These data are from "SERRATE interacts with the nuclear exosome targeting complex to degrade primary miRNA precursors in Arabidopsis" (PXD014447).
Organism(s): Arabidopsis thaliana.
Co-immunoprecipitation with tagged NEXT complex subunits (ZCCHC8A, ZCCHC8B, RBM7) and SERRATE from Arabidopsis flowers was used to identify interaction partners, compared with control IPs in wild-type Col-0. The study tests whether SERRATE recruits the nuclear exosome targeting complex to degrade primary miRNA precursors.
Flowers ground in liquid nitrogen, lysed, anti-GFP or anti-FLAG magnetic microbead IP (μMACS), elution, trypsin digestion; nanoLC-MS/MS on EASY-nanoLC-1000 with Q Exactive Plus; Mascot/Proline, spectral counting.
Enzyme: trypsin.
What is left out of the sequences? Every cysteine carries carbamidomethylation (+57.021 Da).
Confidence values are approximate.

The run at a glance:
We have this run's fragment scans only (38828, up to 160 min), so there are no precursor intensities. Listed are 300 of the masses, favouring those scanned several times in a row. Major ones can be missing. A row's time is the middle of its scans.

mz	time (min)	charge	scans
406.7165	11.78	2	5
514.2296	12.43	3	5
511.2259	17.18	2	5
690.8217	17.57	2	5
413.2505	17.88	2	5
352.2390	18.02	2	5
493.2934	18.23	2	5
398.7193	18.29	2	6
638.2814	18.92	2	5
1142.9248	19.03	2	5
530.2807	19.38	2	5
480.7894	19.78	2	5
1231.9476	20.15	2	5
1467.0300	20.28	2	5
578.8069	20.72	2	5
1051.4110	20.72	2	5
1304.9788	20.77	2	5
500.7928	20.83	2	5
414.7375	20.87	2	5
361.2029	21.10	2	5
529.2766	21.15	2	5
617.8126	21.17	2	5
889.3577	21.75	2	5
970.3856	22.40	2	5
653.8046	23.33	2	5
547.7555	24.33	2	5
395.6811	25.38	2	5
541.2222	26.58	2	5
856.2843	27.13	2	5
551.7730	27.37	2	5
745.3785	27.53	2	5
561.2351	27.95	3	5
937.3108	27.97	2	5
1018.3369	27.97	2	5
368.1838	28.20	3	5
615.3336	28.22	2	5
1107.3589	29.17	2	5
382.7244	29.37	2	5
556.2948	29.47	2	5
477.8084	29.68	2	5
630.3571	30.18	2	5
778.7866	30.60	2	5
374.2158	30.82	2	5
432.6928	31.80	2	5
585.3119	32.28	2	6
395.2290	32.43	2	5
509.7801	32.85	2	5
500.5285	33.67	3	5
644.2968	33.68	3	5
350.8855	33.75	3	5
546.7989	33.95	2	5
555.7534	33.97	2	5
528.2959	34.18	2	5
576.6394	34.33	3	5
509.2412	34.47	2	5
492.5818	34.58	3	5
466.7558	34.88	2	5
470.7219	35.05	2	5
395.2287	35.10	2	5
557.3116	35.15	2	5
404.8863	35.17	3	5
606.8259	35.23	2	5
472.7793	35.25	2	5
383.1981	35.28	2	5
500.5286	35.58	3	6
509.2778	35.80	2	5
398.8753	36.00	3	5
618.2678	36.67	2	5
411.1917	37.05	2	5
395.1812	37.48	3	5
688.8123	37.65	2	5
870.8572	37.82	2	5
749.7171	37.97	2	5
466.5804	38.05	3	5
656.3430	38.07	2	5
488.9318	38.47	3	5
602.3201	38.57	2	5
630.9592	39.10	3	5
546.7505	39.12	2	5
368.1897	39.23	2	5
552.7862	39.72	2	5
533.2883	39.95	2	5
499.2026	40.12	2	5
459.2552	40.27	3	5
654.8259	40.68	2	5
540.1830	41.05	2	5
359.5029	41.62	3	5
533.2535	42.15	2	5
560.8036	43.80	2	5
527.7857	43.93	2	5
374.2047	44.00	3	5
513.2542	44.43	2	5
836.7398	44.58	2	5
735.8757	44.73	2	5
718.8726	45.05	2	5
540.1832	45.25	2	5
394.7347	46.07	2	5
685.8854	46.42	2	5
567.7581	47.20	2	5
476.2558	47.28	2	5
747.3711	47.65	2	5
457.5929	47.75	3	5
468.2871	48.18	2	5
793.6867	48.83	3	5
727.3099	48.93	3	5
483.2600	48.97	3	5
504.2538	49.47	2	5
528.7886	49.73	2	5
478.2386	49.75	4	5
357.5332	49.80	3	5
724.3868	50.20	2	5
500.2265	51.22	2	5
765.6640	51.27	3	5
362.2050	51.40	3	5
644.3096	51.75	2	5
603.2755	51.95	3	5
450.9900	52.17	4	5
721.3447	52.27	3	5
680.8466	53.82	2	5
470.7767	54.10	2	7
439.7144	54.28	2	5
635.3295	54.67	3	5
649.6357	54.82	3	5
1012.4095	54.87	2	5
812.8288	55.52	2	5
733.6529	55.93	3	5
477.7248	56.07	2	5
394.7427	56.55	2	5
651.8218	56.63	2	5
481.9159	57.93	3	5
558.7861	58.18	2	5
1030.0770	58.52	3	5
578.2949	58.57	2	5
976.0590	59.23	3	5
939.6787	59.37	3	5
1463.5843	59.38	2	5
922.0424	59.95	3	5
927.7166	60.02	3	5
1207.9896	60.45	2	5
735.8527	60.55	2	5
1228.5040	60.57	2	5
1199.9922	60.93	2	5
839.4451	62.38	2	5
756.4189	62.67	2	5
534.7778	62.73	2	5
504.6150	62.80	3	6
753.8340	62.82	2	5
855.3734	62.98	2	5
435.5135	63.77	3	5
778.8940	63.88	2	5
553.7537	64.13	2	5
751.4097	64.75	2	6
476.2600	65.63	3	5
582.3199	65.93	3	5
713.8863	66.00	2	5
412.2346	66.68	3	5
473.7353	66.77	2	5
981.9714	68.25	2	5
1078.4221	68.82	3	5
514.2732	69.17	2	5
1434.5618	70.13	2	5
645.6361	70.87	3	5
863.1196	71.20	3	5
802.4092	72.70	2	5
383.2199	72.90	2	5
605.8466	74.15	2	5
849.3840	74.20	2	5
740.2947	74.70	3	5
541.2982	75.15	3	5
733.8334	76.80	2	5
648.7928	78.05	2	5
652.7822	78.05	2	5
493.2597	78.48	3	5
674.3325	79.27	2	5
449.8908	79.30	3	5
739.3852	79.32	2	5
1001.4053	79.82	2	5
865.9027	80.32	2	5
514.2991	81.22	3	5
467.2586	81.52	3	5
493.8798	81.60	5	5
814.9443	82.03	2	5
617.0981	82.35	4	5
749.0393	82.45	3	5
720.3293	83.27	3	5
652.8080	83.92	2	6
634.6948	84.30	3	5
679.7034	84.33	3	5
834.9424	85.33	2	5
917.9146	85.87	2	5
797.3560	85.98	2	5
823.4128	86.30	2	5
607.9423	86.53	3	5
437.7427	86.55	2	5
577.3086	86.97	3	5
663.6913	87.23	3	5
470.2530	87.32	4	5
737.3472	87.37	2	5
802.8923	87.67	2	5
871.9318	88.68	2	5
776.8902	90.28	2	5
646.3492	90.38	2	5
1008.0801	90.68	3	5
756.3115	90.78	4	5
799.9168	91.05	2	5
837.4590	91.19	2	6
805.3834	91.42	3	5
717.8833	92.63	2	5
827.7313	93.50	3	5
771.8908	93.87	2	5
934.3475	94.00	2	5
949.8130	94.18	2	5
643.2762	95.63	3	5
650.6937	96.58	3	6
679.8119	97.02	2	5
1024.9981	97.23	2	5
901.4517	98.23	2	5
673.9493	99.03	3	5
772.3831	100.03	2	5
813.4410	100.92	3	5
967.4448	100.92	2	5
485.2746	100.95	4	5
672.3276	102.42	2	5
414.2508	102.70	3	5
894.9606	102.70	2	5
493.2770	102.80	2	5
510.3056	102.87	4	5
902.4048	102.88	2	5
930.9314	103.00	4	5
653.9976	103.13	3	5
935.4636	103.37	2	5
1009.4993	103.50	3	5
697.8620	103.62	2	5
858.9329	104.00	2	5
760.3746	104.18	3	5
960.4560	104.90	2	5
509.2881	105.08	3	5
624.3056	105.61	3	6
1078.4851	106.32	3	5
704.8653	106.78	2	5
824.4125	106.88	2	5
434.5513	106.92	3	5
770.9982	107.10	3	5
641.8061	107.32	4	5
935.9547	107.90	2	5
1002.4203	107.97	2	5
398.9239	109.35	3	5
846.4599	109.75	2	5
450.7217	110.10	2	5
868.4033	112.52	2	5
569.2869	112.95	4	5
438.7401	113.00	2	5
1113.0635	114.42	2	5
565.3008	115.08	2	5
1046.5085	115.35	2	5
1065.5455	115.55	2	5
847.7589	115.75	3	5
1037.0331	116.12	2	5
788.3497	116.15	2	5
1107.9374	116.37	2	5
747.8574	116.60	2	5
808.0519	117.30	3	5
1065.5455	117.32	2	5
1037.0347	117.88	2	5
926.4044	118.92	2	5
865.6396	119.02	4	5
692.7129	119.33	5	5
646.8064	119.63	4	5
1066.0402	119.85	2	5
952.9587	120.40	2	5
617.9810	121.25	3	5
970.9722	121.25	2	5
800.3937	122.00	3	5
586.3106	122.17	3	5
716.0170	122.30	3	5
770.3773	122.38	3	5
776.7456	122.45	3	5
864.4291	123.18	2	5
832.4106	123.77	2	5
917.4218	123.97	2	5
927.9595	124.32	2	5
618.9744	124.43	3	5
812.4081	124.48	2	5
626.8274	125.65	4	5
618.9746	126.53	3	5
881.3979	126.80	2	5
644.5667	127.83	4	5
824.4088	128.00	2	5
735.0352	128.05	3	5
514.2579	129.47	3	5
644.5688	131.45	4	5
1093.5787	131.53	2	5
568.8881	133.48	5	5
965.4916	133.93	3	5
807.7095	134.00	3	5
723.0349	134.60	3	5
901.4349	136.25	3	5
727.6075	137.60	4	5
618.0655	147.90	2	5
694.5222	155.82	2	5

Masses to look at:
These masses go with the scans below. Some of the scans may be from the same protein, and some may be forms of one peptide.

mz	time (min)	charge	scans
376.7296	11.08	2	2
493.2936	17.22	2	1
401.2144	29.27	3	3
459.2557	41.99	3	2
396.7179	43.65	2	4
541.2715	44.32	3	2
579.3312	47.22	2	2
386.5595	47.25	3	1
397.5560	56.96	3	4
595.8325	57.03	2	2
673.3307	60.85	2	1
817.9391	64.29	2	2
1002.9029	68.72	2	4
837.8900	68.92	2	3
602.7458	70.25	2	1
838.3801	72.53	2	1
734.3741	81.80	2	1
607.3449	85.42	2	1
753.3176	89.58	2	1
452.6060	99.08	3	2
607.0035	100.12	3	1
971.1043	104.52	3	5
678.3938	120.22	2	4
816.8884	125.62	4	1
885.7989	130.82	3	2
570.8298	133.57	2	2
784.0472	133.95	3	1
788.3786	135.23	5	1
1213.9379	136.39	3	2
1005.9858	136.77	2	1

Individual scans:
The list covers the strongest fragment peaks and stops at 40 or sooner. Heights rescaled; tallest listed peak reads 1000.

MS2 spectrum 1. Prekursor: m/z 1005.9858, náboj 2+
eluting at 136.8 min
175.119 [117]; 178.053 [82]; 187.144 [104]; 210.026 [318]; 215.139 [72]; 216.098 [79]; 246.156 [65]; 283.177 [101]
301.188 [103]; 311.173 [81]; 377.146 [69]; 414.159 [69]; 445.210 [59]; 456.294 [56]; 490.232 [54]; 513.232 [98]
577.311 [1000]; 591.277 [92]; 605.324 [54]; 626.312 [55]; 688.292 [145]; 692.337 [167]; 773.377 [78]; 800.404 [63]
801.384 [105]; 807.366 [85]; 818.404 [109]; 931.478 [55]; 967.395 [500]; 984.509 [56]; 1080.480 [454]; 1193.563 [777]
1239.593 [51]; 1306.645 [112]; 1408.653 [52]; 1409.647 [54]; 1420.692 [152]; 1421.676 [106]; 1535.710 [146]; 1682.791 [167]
Marked peaks:
y1 175.119
y2 246.156
y5 577.311
y6 692.337
y7 807.366
y8 967.395
y9 1080.480
y10 1193.563
y11 1306.645
y12 1420.692
y13 1535.710
y14 1682.791
b3 216.098
b6 591.277
b8 818.404
b4-H2O 311.173
b7-NH3 688.292
b8-NH3 801.384
int(FDN) 377.146
int(IFDN) 490.232
Shortlist:
#1 AGSIFDNILICDDPAYAR (99%)
Protein: Calreticulin-3 (CRT3, O04153)

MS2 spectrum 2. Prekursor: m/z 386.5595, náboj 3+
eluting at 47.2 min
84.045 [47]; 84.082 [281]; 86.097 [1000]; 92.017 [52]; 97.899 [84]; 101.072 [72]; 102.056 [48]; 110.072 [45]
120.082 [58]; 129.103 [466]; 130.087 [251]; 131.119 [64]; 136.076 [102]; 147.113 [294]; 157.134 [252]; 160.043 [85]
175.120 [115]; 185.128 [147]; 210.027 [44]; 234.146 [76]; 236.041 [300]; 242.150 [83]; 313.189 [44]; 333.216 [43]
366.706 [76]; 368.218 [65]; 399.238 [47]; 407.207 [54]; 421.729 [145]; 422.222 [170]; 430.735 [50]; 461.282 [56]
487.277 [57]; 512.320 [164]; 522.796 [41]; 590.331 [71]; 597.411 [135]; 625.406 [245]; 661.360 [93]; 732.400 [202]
Marked peaks:
y1 175.120
y4 461.282
y5 590.331
y6 661.360
y7 732.400
y7 2+ 366.706
y8 2+ 430.735
y9 2+ 487.277
y10 2+ 522.796
b2 185.128
y8-H2O 2+ 421.729
y8-NH3 2+ 422.222
a2 157.134
int(LQ) 242.150
int(ALQ) 313.189
E-H2O immonium 84.045
K-NH3 immonium 84.082
L/I immonium 86.097
Q immonium 101.072
E immonium 102.056
Shortlist:
#1 LALQAAESAKR (99%)
Protein: ABC transporter F family member 4 (ABCF4, Q9M1H3)

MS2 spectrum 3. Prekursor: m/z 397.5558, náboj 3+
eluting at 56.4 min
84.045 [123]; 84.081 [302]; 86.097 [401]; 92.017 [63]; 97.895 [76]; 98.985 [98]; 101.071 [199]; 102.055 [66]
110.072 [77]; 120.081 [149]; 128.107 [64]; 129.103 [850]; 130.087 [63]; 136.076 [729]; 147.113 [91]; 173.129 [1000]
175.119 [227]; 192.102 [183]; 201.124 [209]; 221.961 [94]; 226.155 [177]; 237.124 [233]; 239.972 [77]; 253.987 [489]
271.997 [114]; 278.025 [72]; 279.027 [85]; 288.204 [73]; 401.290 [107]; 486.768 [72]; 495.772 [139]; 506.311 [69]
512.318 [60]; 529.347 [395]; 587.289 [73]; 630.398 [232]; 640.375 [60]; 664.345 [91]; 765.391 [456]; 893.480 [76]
Marked peaks:
y1 175.119
y5 664.345
y6 765.391
y7 893.480
y8 2+ 495.772
b2 201.124
y8-H2O 2+ 486.768
a2 173.129
E-H2O immonium 84.045
K-NH3 immonium 84.081
E immonium 102.055
F immonium 120.081
Shortlist:
#1 TVPKTVENFR (99%)
Protein: Peptidyl-prolyl cis-trans isomerase CYP20-1 (CYP20-1, Q9SP02)

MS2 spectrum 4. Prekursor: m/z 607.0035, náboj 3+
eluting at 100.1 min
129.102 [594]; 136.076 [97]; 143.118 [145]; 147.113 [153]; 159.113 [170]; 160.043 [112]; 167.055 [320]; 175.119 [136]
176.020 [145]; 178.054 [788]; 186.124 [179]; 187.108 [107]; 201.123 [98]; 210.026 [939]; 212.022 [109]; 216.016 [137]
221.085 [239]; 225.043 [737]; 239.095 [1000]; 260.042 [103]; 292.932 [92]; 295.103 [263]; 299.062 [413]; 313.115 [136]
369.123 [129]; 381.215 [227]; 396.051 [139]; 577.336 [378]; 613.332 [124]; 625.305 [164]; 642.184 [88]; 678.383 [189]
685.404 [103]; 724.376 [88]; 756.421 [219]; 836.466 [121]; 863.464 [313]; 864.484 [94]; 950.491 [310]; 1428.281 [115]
Marked peaks:
y1 147.113
y3 381.215
y5 577.336
y6 678.383
y8 863.464
y9 950.491
b7 756.421
y1-H2O 129.102
b12-NH3 2+ 613.332
Shortlist:
#1 ASKVLEQLSGQTPVFSK (90%)
Protein: Large ribosomal subunit protein uL5z (RPL11A, P42795) (or a close relative)

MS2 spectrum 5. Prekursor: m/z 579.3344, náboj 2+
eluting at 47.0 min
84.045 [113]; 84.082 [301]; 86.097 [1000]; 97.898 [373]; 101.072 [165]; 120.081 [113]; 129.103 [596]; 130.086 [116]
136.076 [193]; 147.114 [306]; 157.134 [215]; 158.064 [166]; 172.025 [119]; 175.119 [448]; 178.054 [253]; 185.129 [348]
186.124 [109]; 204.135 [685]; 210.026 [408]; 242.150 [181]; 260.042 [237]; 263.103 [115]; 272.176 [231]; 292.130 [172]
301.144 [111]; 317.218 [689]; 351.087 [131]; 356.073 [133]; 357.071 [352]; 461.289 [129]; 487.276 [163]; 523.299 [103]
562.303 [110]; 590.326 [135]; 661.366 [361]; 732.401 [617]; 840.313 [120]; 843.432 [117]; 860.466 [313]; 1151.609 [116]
The same neutral mass as scan 2, in a different charge state and at about the same time. Recurring here: that scan's b2, y1, y4, y5, y6, y7 and y9 2+.
Marked peaks:
y1 175.119
y4 461.289
y5 590.326
y6 661.366
y7 732.401
y8 860.466
y9 2+ 487.276
b2 185.129
y8-NH3 843.432
a2 157.134
E-H2O immonium 84.045
K-NH3 immonium 84.082
L/I immonium 86.097
Q immonium 101.072
Shortlist:
#1 LALQAAESAKR (99%)
Protein: ABC transporter F family member 4 (ABCF4, Q9M1H3)

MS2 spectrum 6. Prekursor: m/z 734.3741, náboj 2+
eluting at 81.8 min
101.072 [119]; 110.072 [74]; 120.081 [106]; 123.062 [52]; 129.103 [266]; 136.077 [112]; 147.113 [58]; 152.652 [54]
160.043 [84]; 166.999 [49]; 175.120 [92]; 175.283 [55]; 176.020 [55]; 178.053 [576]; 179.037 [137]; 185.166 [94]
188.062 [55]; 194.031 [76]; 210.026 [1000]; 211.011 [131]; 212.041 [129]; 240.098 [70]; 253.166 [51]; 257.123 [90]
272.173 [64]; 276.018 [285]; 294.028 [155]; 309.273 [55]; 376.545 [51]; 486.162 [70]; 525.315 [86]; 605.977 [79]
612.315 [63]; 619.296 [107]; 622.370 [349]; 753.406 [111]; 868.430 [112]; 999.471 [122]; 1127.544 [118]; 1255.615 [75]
Marked peaks:
y1 175.120
y5 525.315
y6 622.370
y7 753.406
y8 868.430
y9 999.471
y10 1127.544
y11 1255.615
y11-H2O 2+ 619.296
a2 185.166
Q immonium 101.072
Shortlist:
#1 IVQQMDMPPPGVR (99%)
Protein: DEAD-box ATP-dependent RNA helicase 52 (RH52, Q9M2F9)

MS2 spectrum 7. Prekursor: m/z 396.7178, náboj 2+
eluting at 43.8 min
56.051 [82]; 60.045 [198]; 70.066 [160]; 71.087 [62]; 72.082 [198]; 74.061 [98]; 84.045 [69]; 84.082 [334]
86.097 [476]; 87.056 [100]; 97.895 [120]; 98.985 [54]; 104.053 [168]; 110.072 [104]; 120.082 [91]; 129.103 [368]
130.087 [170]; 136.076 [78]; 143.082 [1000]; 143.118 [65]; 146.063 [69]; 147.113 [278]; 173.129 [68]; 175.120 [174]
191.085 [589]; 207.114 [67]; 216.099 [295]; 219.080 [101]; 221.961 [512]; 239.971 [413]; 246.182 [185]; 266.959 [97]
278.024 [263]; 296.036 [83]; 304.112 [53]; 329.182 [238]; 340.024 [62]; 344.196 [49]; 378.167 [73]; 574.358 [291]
Marked peaks:
y1 147.113
y2 246.182
y5 574.358
b2 219.080
y1-H2O 129.103
y1-NH3 130.087
y6-H2O 2+ 344.196
a1 60.045
a2 191.085
int(TNI) 329.182
V immonium 72.082
T immonium 74.061
K-NH3 immonium 84.082
L/I immonium 86.097
N immonium 87.056
M immonium 104.053
Shortlist:
#1 SMTNIVK (90%)
Protein: ESCRT-related protein CHMP1B (CHMP1B, Q9SSM4) (or a close relative)

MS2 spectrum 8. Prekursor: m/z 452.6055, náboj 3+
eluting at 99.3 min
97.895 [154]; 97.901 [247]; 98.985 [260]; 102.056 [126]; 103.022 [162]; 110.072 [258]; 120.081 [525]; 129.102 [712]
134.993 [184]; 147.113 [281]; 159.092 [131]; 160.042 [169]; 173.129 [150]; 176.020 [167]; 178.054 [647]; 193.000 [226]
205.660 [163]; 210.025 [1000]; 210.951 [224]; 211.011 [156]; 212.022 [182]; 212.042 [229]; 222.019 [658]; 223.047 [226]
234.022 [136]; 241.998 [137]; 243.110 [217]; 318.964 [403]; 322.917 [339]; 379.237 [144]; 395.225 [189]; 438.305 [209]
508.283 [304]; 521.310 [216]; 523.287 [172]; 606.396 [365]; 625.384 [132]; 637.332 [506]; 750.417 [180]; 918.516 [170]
Marked peaks:
y1 147.113
y3 395.225
y4 523.287
y5 637.332
y6 750.417
y8 918.516
y9 2+ 508.283
b4 438.305
b6 606.396
y1-H2O 129.102
int(PPAL) 379.237
F immonium 120.081
Shortlist:
#1 LKVPPALNQFTK (99%)
Protein: Large ribosomal subunit protein eL8z (RPL7AA, P49692) (or a close relative)

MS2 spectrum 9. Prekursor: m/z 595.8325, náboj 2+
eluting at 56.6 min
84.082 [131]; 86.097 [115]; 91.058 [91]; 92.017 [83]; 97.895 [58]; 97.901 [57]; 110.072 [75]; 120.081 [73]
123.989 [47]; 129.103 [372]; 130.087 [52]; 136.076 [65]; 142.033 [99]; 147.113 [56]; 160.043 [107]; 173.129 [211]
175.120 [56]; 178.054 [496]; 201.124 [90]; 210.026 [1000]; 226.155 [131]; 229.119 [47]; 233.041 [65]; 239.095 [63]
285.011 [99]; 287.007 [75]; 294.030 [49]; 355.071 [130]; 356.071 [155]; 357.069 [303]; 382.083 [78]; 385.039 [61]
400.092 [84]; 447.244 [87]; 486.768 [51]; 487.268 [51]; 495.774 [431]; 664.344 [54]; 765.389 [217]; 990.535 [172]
Same neutral mass as scan 3, at another charge and at about the same time. Recurring here: scan 3's b2, y1, y5, y6 and y8 2+.
Marked peaks:
y1 175.120
y5 664.344
y6 765.389
y7 2+ 447.244
y8 990.535
y8 2+ 495.774
b2 201.124
y8-H2O 2+ 486.768
y8-NH3 2+ 487.268
a2 173.129
K-NH3 immonium 84.082
F immonium 120.081
Shortlist:
#1 TVPKTVENFR (98%)
Protein: Peptidyl-prolyl cis-trans isomerase CYP20-1 (CYP20-1, Q9SP02)

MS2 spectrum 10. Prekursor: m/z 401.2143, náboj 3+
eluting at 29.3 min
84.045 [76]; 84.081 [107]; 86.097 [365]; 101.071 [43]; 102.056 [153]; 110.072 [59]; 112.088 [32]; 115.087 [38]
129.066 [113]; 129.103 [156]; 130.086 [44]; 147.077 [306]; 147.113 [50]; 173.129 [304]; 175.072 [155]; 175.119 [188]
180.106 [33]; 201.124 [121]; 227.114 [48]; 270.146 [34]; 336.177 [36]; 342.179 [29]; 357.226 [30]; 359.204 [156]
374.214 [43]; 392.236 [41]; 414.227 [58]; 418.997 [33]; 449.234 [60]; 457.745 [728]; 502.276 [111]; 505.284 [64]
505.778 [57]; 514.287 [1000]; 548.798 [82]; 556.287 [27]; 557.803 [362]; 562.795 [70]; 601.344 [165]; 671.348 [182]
Marked peaks:
y1 175.119
y3 359.204
y3 2+ 180.106
y6 671.348
y6 2+ 336.177
y7 2+ 414.227
y8 2+ 457.745
y9 2+ 514.287
y10 2+ 557.803
b2 175.072
y3-NH3 342.179
y5-H2O 556.287
y8-NH3 2+ 449.234
y9-H2O 2+ 505.284
y9-NH3 2+ 505.778
y10-H2O 2+ 548.798
b3-H2O 270.146
a2 147.077
int(SL-CO) 173.129
int(SL) 201.124
int(LSR) 357.226
Q-NH3 immonium 84.045
L/I immonium 86.097
Q immonium 101.071
R-NH3 immonium 112.088
Shortlist:
#1 SSLSRPSQPSR (99%)
Protein: Uncharacterized protein At4g28440 (At4g28440, O49453)

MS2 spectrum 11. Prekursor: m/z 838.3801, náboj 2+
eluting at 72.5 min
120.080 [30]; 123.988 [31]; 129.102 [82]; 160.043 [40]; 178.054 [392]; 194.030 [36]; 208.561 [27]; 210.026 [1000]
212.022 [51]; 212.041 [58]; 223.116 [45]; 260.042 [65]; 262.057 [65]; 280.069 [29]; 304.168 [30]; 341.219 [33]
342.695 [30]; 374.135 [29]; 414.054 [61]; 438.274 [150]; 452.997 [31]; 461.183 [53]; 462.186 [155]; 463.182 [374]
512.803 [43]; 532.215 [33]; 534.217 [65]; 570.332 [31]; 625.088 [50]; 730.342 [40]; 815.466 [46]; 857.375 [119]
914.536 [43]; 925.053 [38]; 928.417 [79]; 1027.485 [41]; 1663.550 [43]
Marked peaks:
y8 857.375
y9 928.417
y10 1027.485
b7-H2O 730.342
F immonium 120.080
Shortlist:
#1 TPSSEFVAPSPGN[Deamidated]NDR (30%)
#2 TPSSEFVAPSPGNN[Deamidated]DR (25%)
Protein: DEAD-box ATP-dependent RNA helicase 52 (RH52, Q9M2F9), if the peptide is right

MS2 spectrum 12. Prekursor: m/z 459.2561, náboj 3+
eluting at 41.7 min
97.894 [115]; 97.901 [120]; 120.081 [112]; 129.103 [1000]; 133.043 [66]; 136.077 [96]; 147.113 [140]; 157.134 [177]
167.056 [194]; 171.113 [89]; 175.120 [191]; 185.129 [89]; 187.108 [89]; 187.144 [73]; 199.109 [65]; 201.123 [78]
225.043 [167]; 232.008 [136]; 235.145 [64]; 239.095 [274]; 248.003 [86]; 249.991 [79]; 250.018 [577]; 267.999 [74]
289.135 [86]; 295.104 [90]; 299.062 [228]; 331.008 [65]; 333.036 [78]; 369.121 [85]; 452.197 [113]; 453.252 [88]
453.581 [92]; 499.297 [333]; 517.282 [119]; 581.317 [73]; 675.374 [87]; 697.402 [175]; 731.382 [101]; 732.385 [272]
Marked peaks:
y1 175.120
y4 499.297
y6 697.402
b2 289.135
b3 452.197
a1 133.043
precursor-H2O 3+ 453.252
precursor-NH3 3+ 453.581
Y immonium 136.077
Shortlist:
#1 CKYVKPTPVQR (99%)
Protein: DEAD-box ATP-dependent RNA helicase 52 (RH52, Q9M2F9) (or a close relative)

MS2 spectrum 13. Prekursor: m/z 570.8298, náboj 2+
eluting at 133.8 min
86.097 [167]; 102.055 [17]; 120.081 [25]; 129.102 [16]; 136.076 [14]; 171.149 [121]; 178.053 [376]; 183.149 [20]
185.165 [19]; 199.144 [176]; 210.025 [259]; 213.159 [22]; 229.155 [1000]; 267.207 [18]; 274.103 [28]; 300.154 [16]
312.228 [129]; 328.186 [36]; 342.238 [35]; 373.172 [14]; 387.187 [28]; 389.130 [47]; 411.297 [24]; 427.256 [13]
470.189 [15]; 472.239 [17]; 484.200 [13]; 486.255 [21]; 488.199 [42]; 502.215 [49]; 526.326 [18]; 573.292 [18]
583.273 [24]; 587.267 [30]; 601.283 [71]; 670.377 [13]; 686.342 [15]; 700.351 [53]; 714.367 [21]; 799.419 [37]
Marked peaks:
y2 229.155
y3 342.238
b2 199.144
b3 312.228
b4 411.297
b5 526.326
b7 670.377
b8 799.419
a2 171.149
int(VI-CO) 185.165
int(VI) 213.159
int(SGE) 274.103
int(GEL) 300.154
int(IVD) 328.186
int(SGEL) 387.187
int(DSGE) 389.130
int(VIVD) 427.256
L/I immonium 86.097
E immonium 102.055
Shortlist:
#1 VVIVDSGELPL (99%)
Protein: Peptidyl-prolyl cis-trans isomerase CYP20-1 (CYP20-1, Q9SP02)

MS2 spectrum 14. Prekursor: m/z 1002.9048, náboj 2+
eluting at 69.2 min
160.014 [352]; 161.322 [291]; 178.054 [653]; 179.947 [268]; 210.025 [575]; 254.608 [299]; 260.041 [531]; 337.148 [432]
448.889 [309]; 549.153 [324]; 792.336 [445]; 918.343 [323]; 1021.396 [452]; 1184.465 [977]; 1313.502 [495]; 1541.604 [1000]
Marked peaks:
y7 792.336
y9 1021.396
y10 1184.465
y11 1313.502
y13 1541.604
Shortlist:
#1 GSGYVNNEYNDGGMEQDR (90%)
Protein: a variant or close relative of hypothetical protein (AT9943_LOCUS1748, A0A7G2DUN1)

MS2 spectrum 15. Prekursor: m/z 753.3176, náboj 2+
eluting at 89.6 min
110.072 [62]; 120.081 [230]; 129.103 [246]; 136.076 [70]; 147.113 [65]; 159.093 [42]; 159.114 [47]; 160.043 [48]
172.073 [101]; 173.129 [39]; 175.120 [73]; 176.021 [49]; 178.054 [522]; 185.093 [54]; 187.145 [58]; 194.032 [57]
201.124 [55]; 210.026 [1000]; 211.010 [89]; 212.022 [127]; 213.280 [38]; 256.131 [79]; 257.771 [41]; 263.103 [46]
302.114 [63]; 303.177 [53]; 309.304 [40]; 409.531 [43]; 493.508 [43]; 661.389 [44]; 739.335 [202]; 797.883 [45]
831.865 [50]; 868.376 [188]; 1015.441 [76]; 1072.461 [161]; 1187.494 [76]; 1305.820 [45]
Marked peaks:
y1 175.120
y2 303.177
y6 739.335
y7 868.376
y8 1015.441
y9 1072.461
y10 1187.494
b2 172.073
b3-NH3 302.114
F immonium 120.081
Y immonium 136.076
Shortlist:
#1 GNFDGFESGYEQR (99%)
Protein: ABC transporter F family member 4 (ABCF4, Q9M1H3)

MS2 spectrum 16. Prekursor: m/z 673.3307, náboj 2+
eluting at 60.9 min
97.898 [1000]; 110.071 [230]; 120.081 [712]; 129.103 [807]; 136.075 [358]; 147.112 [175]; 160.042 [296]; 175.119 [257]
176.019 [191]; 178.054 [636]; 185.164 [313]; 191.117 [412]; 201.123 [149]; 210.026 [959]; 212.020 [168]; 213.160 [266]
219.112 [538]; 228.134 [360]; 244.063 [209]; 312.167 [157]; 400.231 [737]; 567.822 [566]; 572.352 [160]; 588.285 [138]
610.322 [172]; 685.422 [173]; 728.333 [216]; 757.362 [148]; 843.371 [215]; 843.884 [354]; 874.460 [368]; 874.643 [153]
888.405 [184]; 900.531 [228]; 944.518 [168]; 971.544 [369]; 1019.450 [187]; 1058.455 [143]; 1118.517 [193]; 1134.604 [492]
Marked peaks:
y1 175.119
y5 610.322
y7 888.405
y8 1019.450
y9 1118.517
b2 228.134
Y immonium 136.075
Shortlist:
#1 VQVMYDKYSGR (90%)
Protein: Clustered mitochondria protein homolog (AT9943_LOCUS13402, A0A7G2EQQ3)

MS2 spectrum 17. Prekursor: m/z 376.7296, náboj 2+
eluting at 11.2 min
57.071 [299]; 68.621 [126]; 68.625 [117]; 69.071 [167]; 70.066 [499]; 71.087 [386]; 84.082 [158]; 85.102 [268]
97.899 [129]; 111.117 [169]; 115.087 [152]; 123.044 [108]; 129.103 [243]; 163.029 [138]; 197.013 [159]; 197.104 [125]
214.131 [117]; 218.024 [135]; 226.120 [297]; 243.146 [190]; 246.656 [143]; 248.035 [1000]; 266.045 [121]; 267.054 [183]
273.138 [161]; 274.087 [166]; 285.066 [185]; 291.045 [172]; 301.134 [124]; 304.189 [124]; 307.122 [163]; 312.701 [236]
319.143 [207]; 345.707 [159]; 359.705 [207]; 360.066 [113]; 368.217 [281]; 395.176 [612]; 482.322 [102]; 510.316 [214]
Marked peaks:
precursor-NH3 2+ 368.217
K-NH3 immonium 84.082
Shortlist:
#1 KAAHGLR (60%)
Protein: Protein TIC110, chloroplastic (TIC110, Q8LPR9), if the peptide is right

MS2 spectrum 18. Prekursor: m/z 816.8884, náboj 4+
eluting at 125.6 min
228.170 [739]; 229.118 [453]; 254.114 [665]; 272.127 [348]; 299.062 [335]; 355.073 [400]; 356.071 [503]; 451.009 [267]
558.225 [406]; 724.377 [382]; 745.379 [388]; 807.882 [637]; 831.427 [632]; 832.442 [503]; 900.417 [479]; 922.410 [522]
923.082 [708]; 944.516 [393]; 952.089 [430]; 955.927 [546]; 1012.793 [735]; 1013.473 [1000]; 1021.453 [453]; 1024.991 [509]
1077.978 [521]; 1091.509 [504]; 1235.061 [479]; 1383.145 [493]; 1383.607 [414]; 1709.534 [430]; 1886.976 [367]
Marked peaks:
y16 2+ 955.927
y17 2+ 1021.453
y18 2+ 1077.978
y24 2+ 1383.145
y24 3+ 922.410
y27 3+ 1012.793
b2 228.170
b15-H2O 2+ 745.379
int(PSS-H2O) 254.114
int(PSS) 272.127
Shortlist:
#1 VKPSSPAELEALMGPKEYTKFCEEEDAAH selected as M+1 (60%)
Protein: Glycine cleavage system H protein 3, mitochondrial (GDH3, Q9LQL0), if the peptide is right

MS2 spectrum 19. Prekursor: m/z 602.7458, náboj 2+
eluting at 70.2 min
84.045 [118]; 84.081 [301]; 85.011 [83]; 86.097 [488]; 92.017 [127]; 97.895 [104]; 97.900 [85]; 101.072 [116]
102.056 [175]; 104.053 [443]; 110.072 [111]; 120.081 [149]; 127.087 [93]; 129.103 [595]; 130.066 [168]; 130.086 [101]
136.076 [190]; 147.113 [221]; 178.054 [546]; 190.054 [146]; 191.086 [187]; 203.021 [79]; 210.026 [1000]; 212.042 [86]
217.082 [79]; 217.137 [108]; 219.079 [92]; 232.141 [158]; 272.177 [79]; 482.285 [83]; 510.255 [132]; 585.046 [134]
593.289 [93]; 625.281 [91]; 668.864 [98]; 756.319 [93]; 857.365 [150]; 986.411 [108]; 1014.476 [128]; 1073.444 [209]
Marked peaks:
y1 147.113
y4 510.255
y5 625.281
y6 756.319
y7 857.365
y8 986.411
y9 1073.444
b2 219.079
y1-H2O 129.103
y1-NH3 130.086
a2 191.086
E-H2O immonium 84.045
K-NH3 immonium 84.081
E immonium 102.056
M immonium 104.053
F immonium 120.081
Shortlist:
#1 MSETMDSFEK (99%)
Protein: ESCRT-related protein CHMP1B (CHMP1B, Q9SSM4) (or a close relative)

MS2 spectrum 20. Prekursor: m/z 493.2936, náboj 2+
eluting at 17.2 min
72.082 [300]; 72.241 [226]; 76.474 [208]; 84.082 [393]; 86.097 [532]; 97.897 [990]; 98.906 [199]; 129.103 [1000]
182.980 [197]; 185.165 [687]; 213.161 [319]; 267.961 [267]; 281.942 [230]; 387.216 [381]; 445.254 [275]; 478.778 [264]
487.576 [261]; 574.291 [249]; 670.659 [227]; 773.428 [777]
Marked peaks:
y4 445.254
y5 574.291
y7 773.428
y7 2+ 387.216
b2 213.161
a2 185.165
V immonium 72.082
K-NH3 immonium 84.082
L/I immonium 86.097
Shortlist:
#1 VIAKEAAQR (90%)
Protein: Large ribosomal subunit protein eL8z (RPL7AA, P49692) (or a close relative)

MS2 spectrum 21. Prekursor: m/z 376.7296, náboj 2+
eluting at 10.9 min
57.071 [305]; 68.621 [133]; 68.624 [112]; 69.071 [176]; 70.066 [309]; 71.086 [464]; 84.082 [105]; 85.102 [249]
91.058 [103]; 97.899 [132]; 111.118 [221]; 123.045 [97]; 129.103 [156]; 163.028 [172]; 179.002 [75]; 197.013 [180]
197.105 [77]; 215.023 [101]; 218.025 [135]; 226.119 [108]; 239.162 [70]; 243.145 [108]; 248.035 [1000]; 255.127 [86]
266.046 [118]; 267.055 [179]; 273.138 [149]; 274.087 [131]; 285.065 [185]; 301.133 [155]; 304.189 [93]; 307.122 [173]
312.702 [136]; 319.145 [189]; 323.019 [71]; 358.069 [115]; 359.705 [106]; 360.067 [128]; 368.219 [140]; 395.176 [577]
Marked peaks:
precursor-NH3 2+ 368.219
K-NH3 immonium 84.082
Shortlist:
#1 KAAHGLR (60%)
Protein: Protein TIC110, chloroplastic (TIC110, Q8LPR9), if the peptide is right

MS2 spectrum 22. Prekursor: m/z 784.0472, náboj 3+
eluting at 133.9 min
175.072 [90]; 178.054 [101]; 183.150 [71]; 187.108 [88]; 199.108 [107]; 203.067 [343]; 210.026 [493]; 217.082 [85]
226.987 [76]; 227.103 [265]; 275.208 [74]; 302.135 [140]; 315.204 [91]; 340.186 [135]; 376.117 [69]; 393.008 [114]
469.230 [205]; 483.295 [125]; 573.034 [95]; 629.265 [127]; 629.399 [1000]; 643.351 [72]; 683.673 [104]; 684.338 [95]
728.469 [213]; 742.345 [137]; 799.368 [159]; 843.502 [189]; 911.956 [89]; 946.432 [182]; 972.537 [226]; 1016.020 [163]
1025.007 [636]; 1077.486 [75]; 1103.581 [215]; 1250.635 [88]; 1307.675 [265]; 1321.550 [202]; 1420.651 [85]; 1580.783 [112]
Marked peaks:
y2 275.208
y6 629.399
y6 2+ 315.204
y7 728.469
y8 843.502
y9 972.537
y10 1103.581
y12 1307.675
y14 1580.783
y16 2+ 911.956
y18 2+ 1025.007
y18 3+ 683.673
b2 203.067
b3 302.135
a2 175.072
int(PE-CO) 199.108
int(PE) 227.103
int(PEL) 340.186
int(MED) 376.117
int(PELE) 469.230
int(PGSLK) 483.295
int(PELEC) 629.265
int(PELECL) 742.345
Shortlist:
#1 SDVPELECLGFMEDVPGSLKK (99%)
Protein: Clustered mitochondria protein homolog (AT9943_LOCUS13402, A0A7G2EQQ3)

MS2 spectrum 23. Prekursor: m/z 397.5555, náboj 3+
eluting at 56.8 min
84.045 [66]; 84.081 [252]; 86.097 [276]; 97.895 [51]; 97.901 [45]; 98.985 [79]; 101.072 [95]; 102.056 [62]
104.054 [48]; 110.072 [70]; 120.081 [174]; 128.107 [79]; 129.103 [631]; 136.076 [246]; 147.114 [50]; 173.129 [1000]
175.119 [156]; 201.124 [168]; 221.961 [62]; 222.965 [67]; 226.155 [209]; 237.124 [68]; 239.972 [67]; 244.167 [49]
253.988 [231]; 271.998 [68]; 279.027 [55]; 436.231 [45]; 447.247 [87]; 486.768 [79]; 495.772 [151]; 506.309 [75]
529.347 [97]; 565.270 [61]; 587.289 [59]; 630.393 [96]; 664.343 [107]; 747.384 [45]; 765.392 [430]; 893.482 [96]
Same precursor as scan 3 and at about the same time. The peaks in common include that scan's b2, y1, y5, y6, y7 and y8 2+.
Marked peaks:
y1 175.119
y3 436.231
y4 565.270
y5 664.343
y6 765.392
y7 893.482
y7 2+ 447.247
y8 2+ 495.772
b2 201.124
y6-H2O 747.384
y8-H2O 2+ 486.768
a2 173.129
int(PK) 226.155
E-H2O immonium 84.045
K-NH3 immonium 84.081
E immonium 102.056
F immonium 120.081
Shortlist:
#1 TVPKTVENFR (99%)
Protein: Peptidyl-prolyl cis-trans isomerase CYP20-1 (CYP20-1, Q9SP02)

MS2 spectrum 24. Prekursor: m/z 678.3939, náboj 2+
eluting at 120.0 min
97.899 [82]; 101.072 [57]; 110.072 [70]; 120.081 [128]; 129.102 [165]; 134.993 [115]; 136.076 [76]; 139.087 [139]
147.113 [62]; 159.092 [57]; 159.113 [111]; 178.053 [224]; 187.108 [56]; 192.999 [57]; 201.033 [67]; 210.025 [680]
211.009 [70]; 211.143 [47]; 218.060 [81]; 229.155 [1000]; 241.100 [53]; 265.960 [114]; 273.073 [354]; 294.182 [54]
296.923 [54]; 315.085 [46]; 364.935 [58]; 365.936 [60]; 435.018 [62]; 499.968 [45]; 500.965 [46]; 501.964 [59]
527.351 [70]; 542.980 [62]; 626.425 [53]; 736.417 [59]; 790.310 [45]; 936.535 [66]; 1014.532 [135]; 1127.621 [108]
Relative to scan 13, this peptide measures about 215.13 Da heavier. The peaks in common include scan 13's y2. Moved by the same mass: that scan's b3 to 527.351 (b5 here), b4 to 626.425 (b6 here), b8 to 1014.532 (b10 here).
Marked peaks:
y2 229.155
b5 527.351
b6 626.425
b10 1014.532
b11 1127.621
y2-H2O 211.143
Shortlist:
#1 SKVVIVDSGELPL (90%)
Protein: Peptidyl-prolyl cis-trans isomerase CYP20-1 (CYP20-1, Q9SP02)

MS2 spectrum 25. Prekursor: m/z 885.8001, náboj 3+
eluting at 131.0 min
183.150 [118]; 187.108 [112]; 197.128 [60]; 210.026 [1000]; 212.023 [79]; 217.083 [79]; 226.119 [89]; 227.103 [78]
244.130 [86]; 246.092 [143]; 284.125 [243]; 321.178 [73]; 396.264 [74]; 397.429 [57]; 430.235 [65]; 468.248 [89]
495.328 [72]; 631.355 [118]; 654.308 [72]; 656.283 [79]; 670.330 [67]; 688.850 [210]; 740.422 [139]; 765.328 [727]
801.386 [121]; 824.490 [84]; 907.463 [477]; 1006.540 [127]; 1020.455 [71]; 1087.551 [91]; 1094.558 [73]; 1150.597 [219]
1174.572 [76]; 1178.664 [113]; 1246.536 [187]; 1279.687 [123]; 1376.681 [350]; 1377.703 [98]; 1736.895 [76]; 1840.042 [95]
Marked peaks:
y6 631.355
y8 907.463
y9 1006.540
y11 1150.597
y13 1376.681
y13 2+ 688.850
b2 246.092
b6 2+ 321.178
b7 740.422
b11 1178.664
b12 1279.687
int(GSV-H2O) 226.119
int(GSV) 244.130
int(PEG) 284.125
int(PIGK) 396.264
int(PIGKV) 495.328
Shortlist:
#1 MNPIGKVPVLETPEGSVFESNAIAR (90%)
Protein: Probable elongation factor 1-gamma 1 (At1g09640, O04487)

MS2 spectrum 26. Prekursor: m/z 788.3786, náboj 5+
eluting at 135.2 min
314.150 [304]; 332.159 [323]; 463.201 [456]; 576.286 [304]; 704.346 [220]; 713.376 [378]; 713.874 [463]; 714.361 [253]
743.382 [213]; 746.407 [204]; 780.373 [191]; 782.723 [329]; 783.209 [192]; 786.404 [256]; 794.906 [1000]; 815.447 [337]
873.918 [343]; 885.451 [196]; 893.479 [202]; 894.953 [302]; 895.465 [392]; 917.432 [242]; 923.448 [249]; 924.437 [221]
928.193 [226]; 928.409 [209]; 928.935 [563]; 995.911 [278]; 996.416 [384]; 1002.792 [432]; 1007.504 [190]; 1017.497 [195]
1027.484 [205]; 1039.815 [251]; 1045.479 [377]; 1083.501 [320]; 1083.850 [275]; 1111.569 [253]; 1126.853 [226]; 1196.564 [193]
Marked peaks:
y7 893.479
y12 2+ 713.376
y13 2+ 794.906
y22 2+ 1196.564
y28 3+ 1002.792
y29 3+ 1045.479
y31 3+ 1126.853
y18-H2O 2+ 1007.504
int(PSF-H2O) 314.150
int(PSF) 332.159
int(PSFM) 463.201
int(PSFML) 576.286
int(PSFMLQ) 704.346
y12 2+ isotope 713.874
Shortlist:
#1 IIPSFMLQGGDFTHGN[Deamidated]GMGGESIYGEKFADENFKLK selected as M+2 (90%)
Protein: Peptidyl-prolyl cis-trans isomerase CYP20-1 (CYP20-1, Q9SP02)

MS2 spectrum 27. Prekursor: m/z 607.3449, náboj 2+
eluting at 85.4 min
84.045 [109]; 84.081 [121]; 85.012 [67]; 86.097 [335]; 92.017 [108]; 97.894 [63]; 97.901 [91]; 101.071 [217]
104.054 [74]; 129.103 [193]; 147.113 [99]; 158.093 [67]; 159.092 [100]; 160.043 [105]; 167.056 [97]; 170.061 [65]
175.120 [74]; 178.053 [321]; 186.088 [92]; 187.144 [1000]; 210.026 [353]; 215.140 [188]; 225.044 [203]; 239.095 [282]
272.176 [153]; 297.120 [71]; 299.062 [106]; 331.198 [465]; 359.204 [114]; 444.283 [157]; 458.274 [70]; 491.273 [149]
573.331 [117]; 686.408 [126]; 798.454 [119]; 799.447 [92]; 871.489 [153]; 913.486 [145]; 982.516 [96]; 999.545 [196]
Marked peaks:
y1 147.113
y3 331.198
y4 444.283
y5 573.331
y6 686.408
y8 871.489
y9 999.545
b2 215.140
y1-H2O 129.103
y9-NH3 982.516
y9-H2O 2+ 491.273
a2 187.144
int(NA-CO) 158.093
int(NA) 186.088
E-H2O immonium 84.045
K-NH3 immonium 84.081
L/I immonium 86.097
Q immonium 101.071
Shortlist:
#1 TIQNALELPSK (99%)
Protein: Non-specific lipid-transfer protein 6 (LTP6, Q9LDB4)

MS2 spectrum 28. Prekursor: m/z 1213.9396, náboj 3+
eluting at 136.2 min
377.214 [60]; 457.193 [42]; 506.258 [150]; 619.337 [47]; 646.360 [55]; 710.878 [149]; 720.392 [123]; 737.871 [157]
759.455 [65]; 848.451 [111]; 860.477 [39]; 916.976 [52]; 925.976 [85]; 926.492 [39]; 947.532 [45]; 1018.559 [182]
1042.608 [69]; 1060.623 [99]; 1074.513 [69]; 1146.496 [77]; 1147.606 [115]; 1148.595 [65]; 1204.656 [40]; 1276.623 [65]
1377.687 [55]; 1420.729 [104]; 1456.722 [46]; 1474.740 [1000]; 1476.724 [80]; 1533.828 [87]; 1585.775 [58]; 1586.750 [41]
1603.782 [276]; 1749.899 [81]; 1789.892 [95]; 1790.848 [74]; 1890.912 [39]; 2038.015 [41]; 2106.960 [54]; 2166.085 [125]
Marked peaks:
y3 377.214
y4 506.258
y5 619.337
y6 720.392
y7 848.451
y9 1018.559
y10 1147.606
y11 1276.623
y12 1377.687
y13 1474.740
y13 2+ 737.871
y14 1603.782
y15 1789.892
y16 1890.912
y18 2106.960
b6 646.360
b7 759.455
b9 947.532
b10 1060.623
b12 1204.656
b14 1420.729
b14 2+ 710.878
b15 1533.828
b17 1749.899
b18 2+ 925.976
b20 2166.085
y13-H2O 1456.722
y14-H2O 1585.775
y14-NH3 1586.750
b10-H2O 1042.608
b18-H2O 2+ 916.976
b20-H2O 2+ 1074.513
int(EPTE) 457.193
Shortlist:
#1 IPGLHQITSIGSTDITDTWEPTEEGLQTIETTR (99%)
Protein: hypothetical protein (AT9943_LOCUS1748, A0A7G2DUN1)

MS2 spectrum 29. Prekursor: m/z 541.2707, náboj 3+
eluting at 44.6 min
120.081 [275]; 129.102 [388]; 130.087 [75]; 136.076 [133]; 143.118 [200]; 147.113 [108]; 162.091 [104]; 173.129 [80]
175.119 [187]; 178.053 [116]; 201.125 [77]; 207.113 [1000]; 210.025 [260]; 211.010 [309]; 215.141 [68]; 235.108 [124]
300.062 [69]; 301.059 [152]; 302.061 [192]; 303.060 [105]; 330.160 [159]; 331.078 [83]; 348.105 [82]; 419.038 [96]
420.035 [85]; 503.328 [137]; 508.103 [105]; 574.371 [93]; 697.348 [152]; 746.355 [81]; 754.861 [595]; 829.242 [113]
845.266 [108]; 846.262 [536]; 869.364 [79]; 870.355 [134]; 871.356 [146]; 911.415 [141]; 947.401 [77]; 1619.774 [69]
Marked peaks:
y1 175.119
y4 503.328
y5 574.371
y12 2+ 697.348
y13 2+ 754.861
b8 947.401
y13-NH3 2+ 746.355
a2 201.125
Shortlist:
#1 IDNSRDMDTASIKR (90%)
Protein: hypothetical protein (AT9943_LOCUS8862, A0A7G2EFB2)

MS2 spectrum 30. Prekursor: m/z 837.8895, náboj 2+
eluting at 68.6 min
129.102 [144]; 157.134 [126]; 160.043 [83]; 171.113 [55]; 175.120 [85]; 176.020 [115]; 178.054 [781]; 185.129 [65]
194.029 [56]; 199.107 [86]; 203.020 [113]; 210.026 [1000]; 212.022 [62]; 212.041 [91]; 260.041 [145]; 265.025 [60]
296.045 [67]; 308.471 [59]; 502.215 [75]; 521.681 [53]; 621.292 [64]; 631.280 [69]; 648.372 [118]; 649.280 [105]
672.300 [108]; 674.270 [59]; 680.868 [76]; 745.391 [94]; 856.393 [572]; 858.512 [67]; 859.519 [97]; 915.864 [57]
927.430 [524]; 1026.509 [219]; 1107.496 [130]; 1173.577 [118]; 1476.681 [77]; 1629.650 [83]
Marked peaks:
y1 175.120
y6 672.300
y8 856.393
y9 927.430
y10 1026.509
y11 1173.577
y14 1476.681
b2 199.107
b5 502.215
b6 649.280
b6-H2O 631.280
a2 171.113
a6 621.292
Shortlist:
#1 TPSSEFVAPSPGNNDR (90%)
Protein: DEAD-box ATP-dependent RNA helicase 52 (RH52, Q9M2F9)

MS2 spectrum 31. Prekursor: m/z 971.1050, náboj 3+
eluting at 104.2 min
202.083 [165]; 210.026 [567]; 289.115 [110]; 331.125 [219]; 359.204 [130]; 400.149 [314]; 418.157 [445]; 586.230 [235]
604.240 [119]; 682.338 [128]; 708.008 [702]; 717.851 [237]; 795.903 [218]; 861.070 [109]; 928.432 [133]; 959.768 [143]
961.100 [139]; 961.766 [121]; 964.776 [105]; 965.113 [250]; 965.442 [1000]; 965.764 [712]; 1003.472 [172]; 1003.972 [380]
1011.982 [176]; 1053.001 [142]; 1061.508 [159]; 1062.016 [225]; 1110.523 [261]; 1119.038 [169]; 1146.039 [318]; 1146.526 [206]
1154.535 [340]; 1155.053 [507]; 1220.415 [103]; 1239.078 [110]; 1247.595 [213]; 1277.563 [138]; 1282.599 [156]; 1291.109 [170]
Marked peaks:
y3 359.204
y13 2+ 682.338
y14 2+ 717.851
y15 2+ 795.903
y19 2+ 1011.982
y20 2+ 1061.508
y21 2+ 1119.038
y22 2+ 1154.535
y23 2+ 1247.595
y24 2+ 1291.109
y24 3+ 861.070
b3 331.125
b4 418.157
b5 604.240
y19-NH3 2+ 1003.472
y20-NH3 2+ 1053.001
y21-NH3 2+ 1110.523
y22-NH3 2+ 1146.039
y23-NH3 2+ 1239.078
y24-NH3 2+ 1282.599
b4-H2O 400.149
b5-H2O 586.230
precursor-H2O 3+ 965.113
precursor-NH3 3+ 965.442
int(SN) 202.083
int(SNS) 289.115
y19-NH3 2+ isotope 1003.972
y20 2+ isotope 1062.016
Shortlist:
#1 [Acetyl]-SSNSWADVSESERAPSGGGWGYSRPSR (90%)
Protein: DEAD-box ATP-dependent RNA helicase 52 (RH52, Q9M2F9)

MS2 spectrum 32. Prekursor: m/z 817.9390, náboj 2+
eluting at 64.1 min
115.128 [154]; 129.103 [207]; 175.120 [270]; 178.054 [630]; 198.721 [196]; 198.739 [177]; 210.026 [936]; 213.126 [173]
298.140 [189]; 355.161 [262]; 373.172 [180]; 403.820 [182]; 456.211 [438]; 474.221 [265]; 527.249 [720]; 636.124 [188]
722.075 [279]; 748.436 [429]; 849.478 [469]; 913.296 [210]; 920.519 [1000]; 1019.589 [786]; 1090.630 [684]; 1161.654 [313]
Marked peaks:
y1 175.120
y7 748.436
y8 849.478
y9 920.519
y10 1019.589
y11 1090.630
y12 1161.654
b4 373.172
b5 474.221
b3-H2O 298.140
b4-H2O 355.161
b5-H2O 456.211
b6-H2O 527.249
Shortlist:
#1 [Acetyl]-ATTGTAAVATGTSTVKR (99%)
Protein: Uncharacterized protein At4g28440 (At4g28440, O49453)

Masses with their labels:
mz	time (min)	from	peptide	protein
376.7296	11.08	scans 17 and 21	KAAHGLR (uncertain)	TIC110, if the peptide is right
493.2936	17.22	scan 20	VIAKEAAQR	RPL7AA (or a close relative)
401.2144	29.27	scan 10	SSLSRPSQPSR	At4g28440
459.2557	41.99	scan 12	CKYVKPTPVQR	RH52 (or a close relative)
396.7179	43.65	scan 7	SMTNIVK	CHMP1B (or a close relative)
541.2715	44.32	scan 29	IDNSRDMDTASIKR	hypothetical protein (A0A7G2EFB2)
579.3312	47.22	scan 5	LALQAAESAKR	ABCF4
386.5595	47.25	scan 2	LALQAAESAKR	ABCF4
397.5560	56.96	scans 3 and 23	TVPKTVENFR	CYP20-1
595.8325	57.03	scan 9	TVPKTVENFR	CYP20-1
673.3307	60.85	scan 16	VQVMYDKYSGR	Clustered mitochondria protein homolog (A0A7G2EQQ3)
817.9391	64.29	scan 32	[Acetyl]-ATTGTAAVATGTSTVKR	At4g28440
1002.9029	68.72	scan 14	GSGYVNNEYNDGGMEQDR	a variant or close relative of hypothetical protein (A0A7G2DUN1)
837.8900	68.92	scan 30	TPSSEFVAPSPGNNDR	RH52
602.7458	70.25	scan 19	MSETMDSFEK	CHMP1B (or a close relative)
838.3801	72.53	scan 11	TPSSEFVAPSPGN[Deamidated]NDR (only a guess)	RH52, if the peptide is right
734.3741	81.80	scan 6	IVQQMDMPPPGVR	RH52
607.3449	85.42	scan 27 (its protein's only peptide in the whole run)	TIQNALELPSK	LTP6 (rests on one peptide)
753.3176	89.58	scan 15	GNFDGFESGYEQR	ABCF4
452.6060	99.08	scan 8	LKVPPALNQFTK	RPL7AA (or a close relative)
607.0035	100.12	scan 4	ASKVLEQLSGQTPVFSK	RPL11A (or a close relative)
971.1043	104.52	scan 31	[Acetyl]-SSNSWADVSESERAPSGGGWGYSRPSR	RH52
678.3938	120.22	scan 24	SKVVIVDSGELPL	CYP20-1
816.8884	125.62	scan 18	VKPSSPAELEALMGPKEYTKFCEEEDAAH selected as M+1 (uncertain)	GDH3, if the peptide is right
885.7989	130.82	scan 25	MNPIGKVPVLETPEGSVFESNAIAR	At1g09640
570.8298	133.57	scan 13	VVIVDSGELPL	CYP20-1
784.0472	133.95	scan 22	SDVPELECLGFMEDVPGSLKK	Clustered mitochondria protein homolog (A0A7G2EQQ3)
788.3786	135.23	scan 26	IIPSFMLQGGDFTHGN[Deamidated]GMGGESIYGEKFADENFKLK selected as M+2	CYP20-1
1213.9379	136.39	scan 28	IPGLHQITSIGSTDITDTWEPTEEGLQTIETTR	hypothetical protein (A0A7G2DUN1)
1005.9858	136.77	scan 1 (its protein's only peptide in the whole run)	AGSIFDNILICDDPAYAR	CRT3 (rests on one peptide)

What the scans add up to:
- Scans 2, 5 and 15: 2 peptides of ABC transporter F family member 4 (ABCF4, Q9M1H3). These scans cover residues 119-129 and 399-411 of its 723 residues.
- Scans 3, 9, 13, 23, 24 and 26: 4 peptides of Peptidyl-prolyl cis-trans isomerase CYP20-1 (CYP20-1, Q9SP02). These scans cover residues 59-68, 94-129 and 192-204 of its 204 residues.
- Scans 6, 12, 30 and 31: 4 peptides of DEAD-box ATP-dependent RNA helicase 52 (RH52, Q9M2F9). These scans cover residues 2-28, 40-55, 164-174 and 322-334 of its 646 residues. 1 of the peptides could also come from a close relative. Scan 11 may belong here too.
- Scans 7 and 19: 2 peptides of ESCRT-related protein CHMP1B (CHMP1B, Q9SSM4). These scans cover residues 94-100 and 114-123 of its 203 residues. Each could also come from a close relative.
- Scans 8 and 20: 2 peptides of Large ribosomal subunit protein eL8z (RPL7AA, P49692). These scans cover residues 66-77 and 247-255 of its 257 residues. Each could also come from a close relative.
- Scans 10 and 32: 2 peptides of Uncharacterized protein At4g28440 (At4g28440, O49453). These scans cover residues 2-18 and 58-68 of its 153 residues.
- Scans 14 and 28: 2 peptides of hypothetical protein (AT9943_LOCUS1748, A0A7G2DUN1) or of its close relatives.
- Scans 16 and 22: 2 peptides of Clustered mitochondria protein homolog (AT9943_LOCUS13402, A0A7G2EQQ3). These scans cover residues 264-284 and 1486-1496 of its 1634 residues.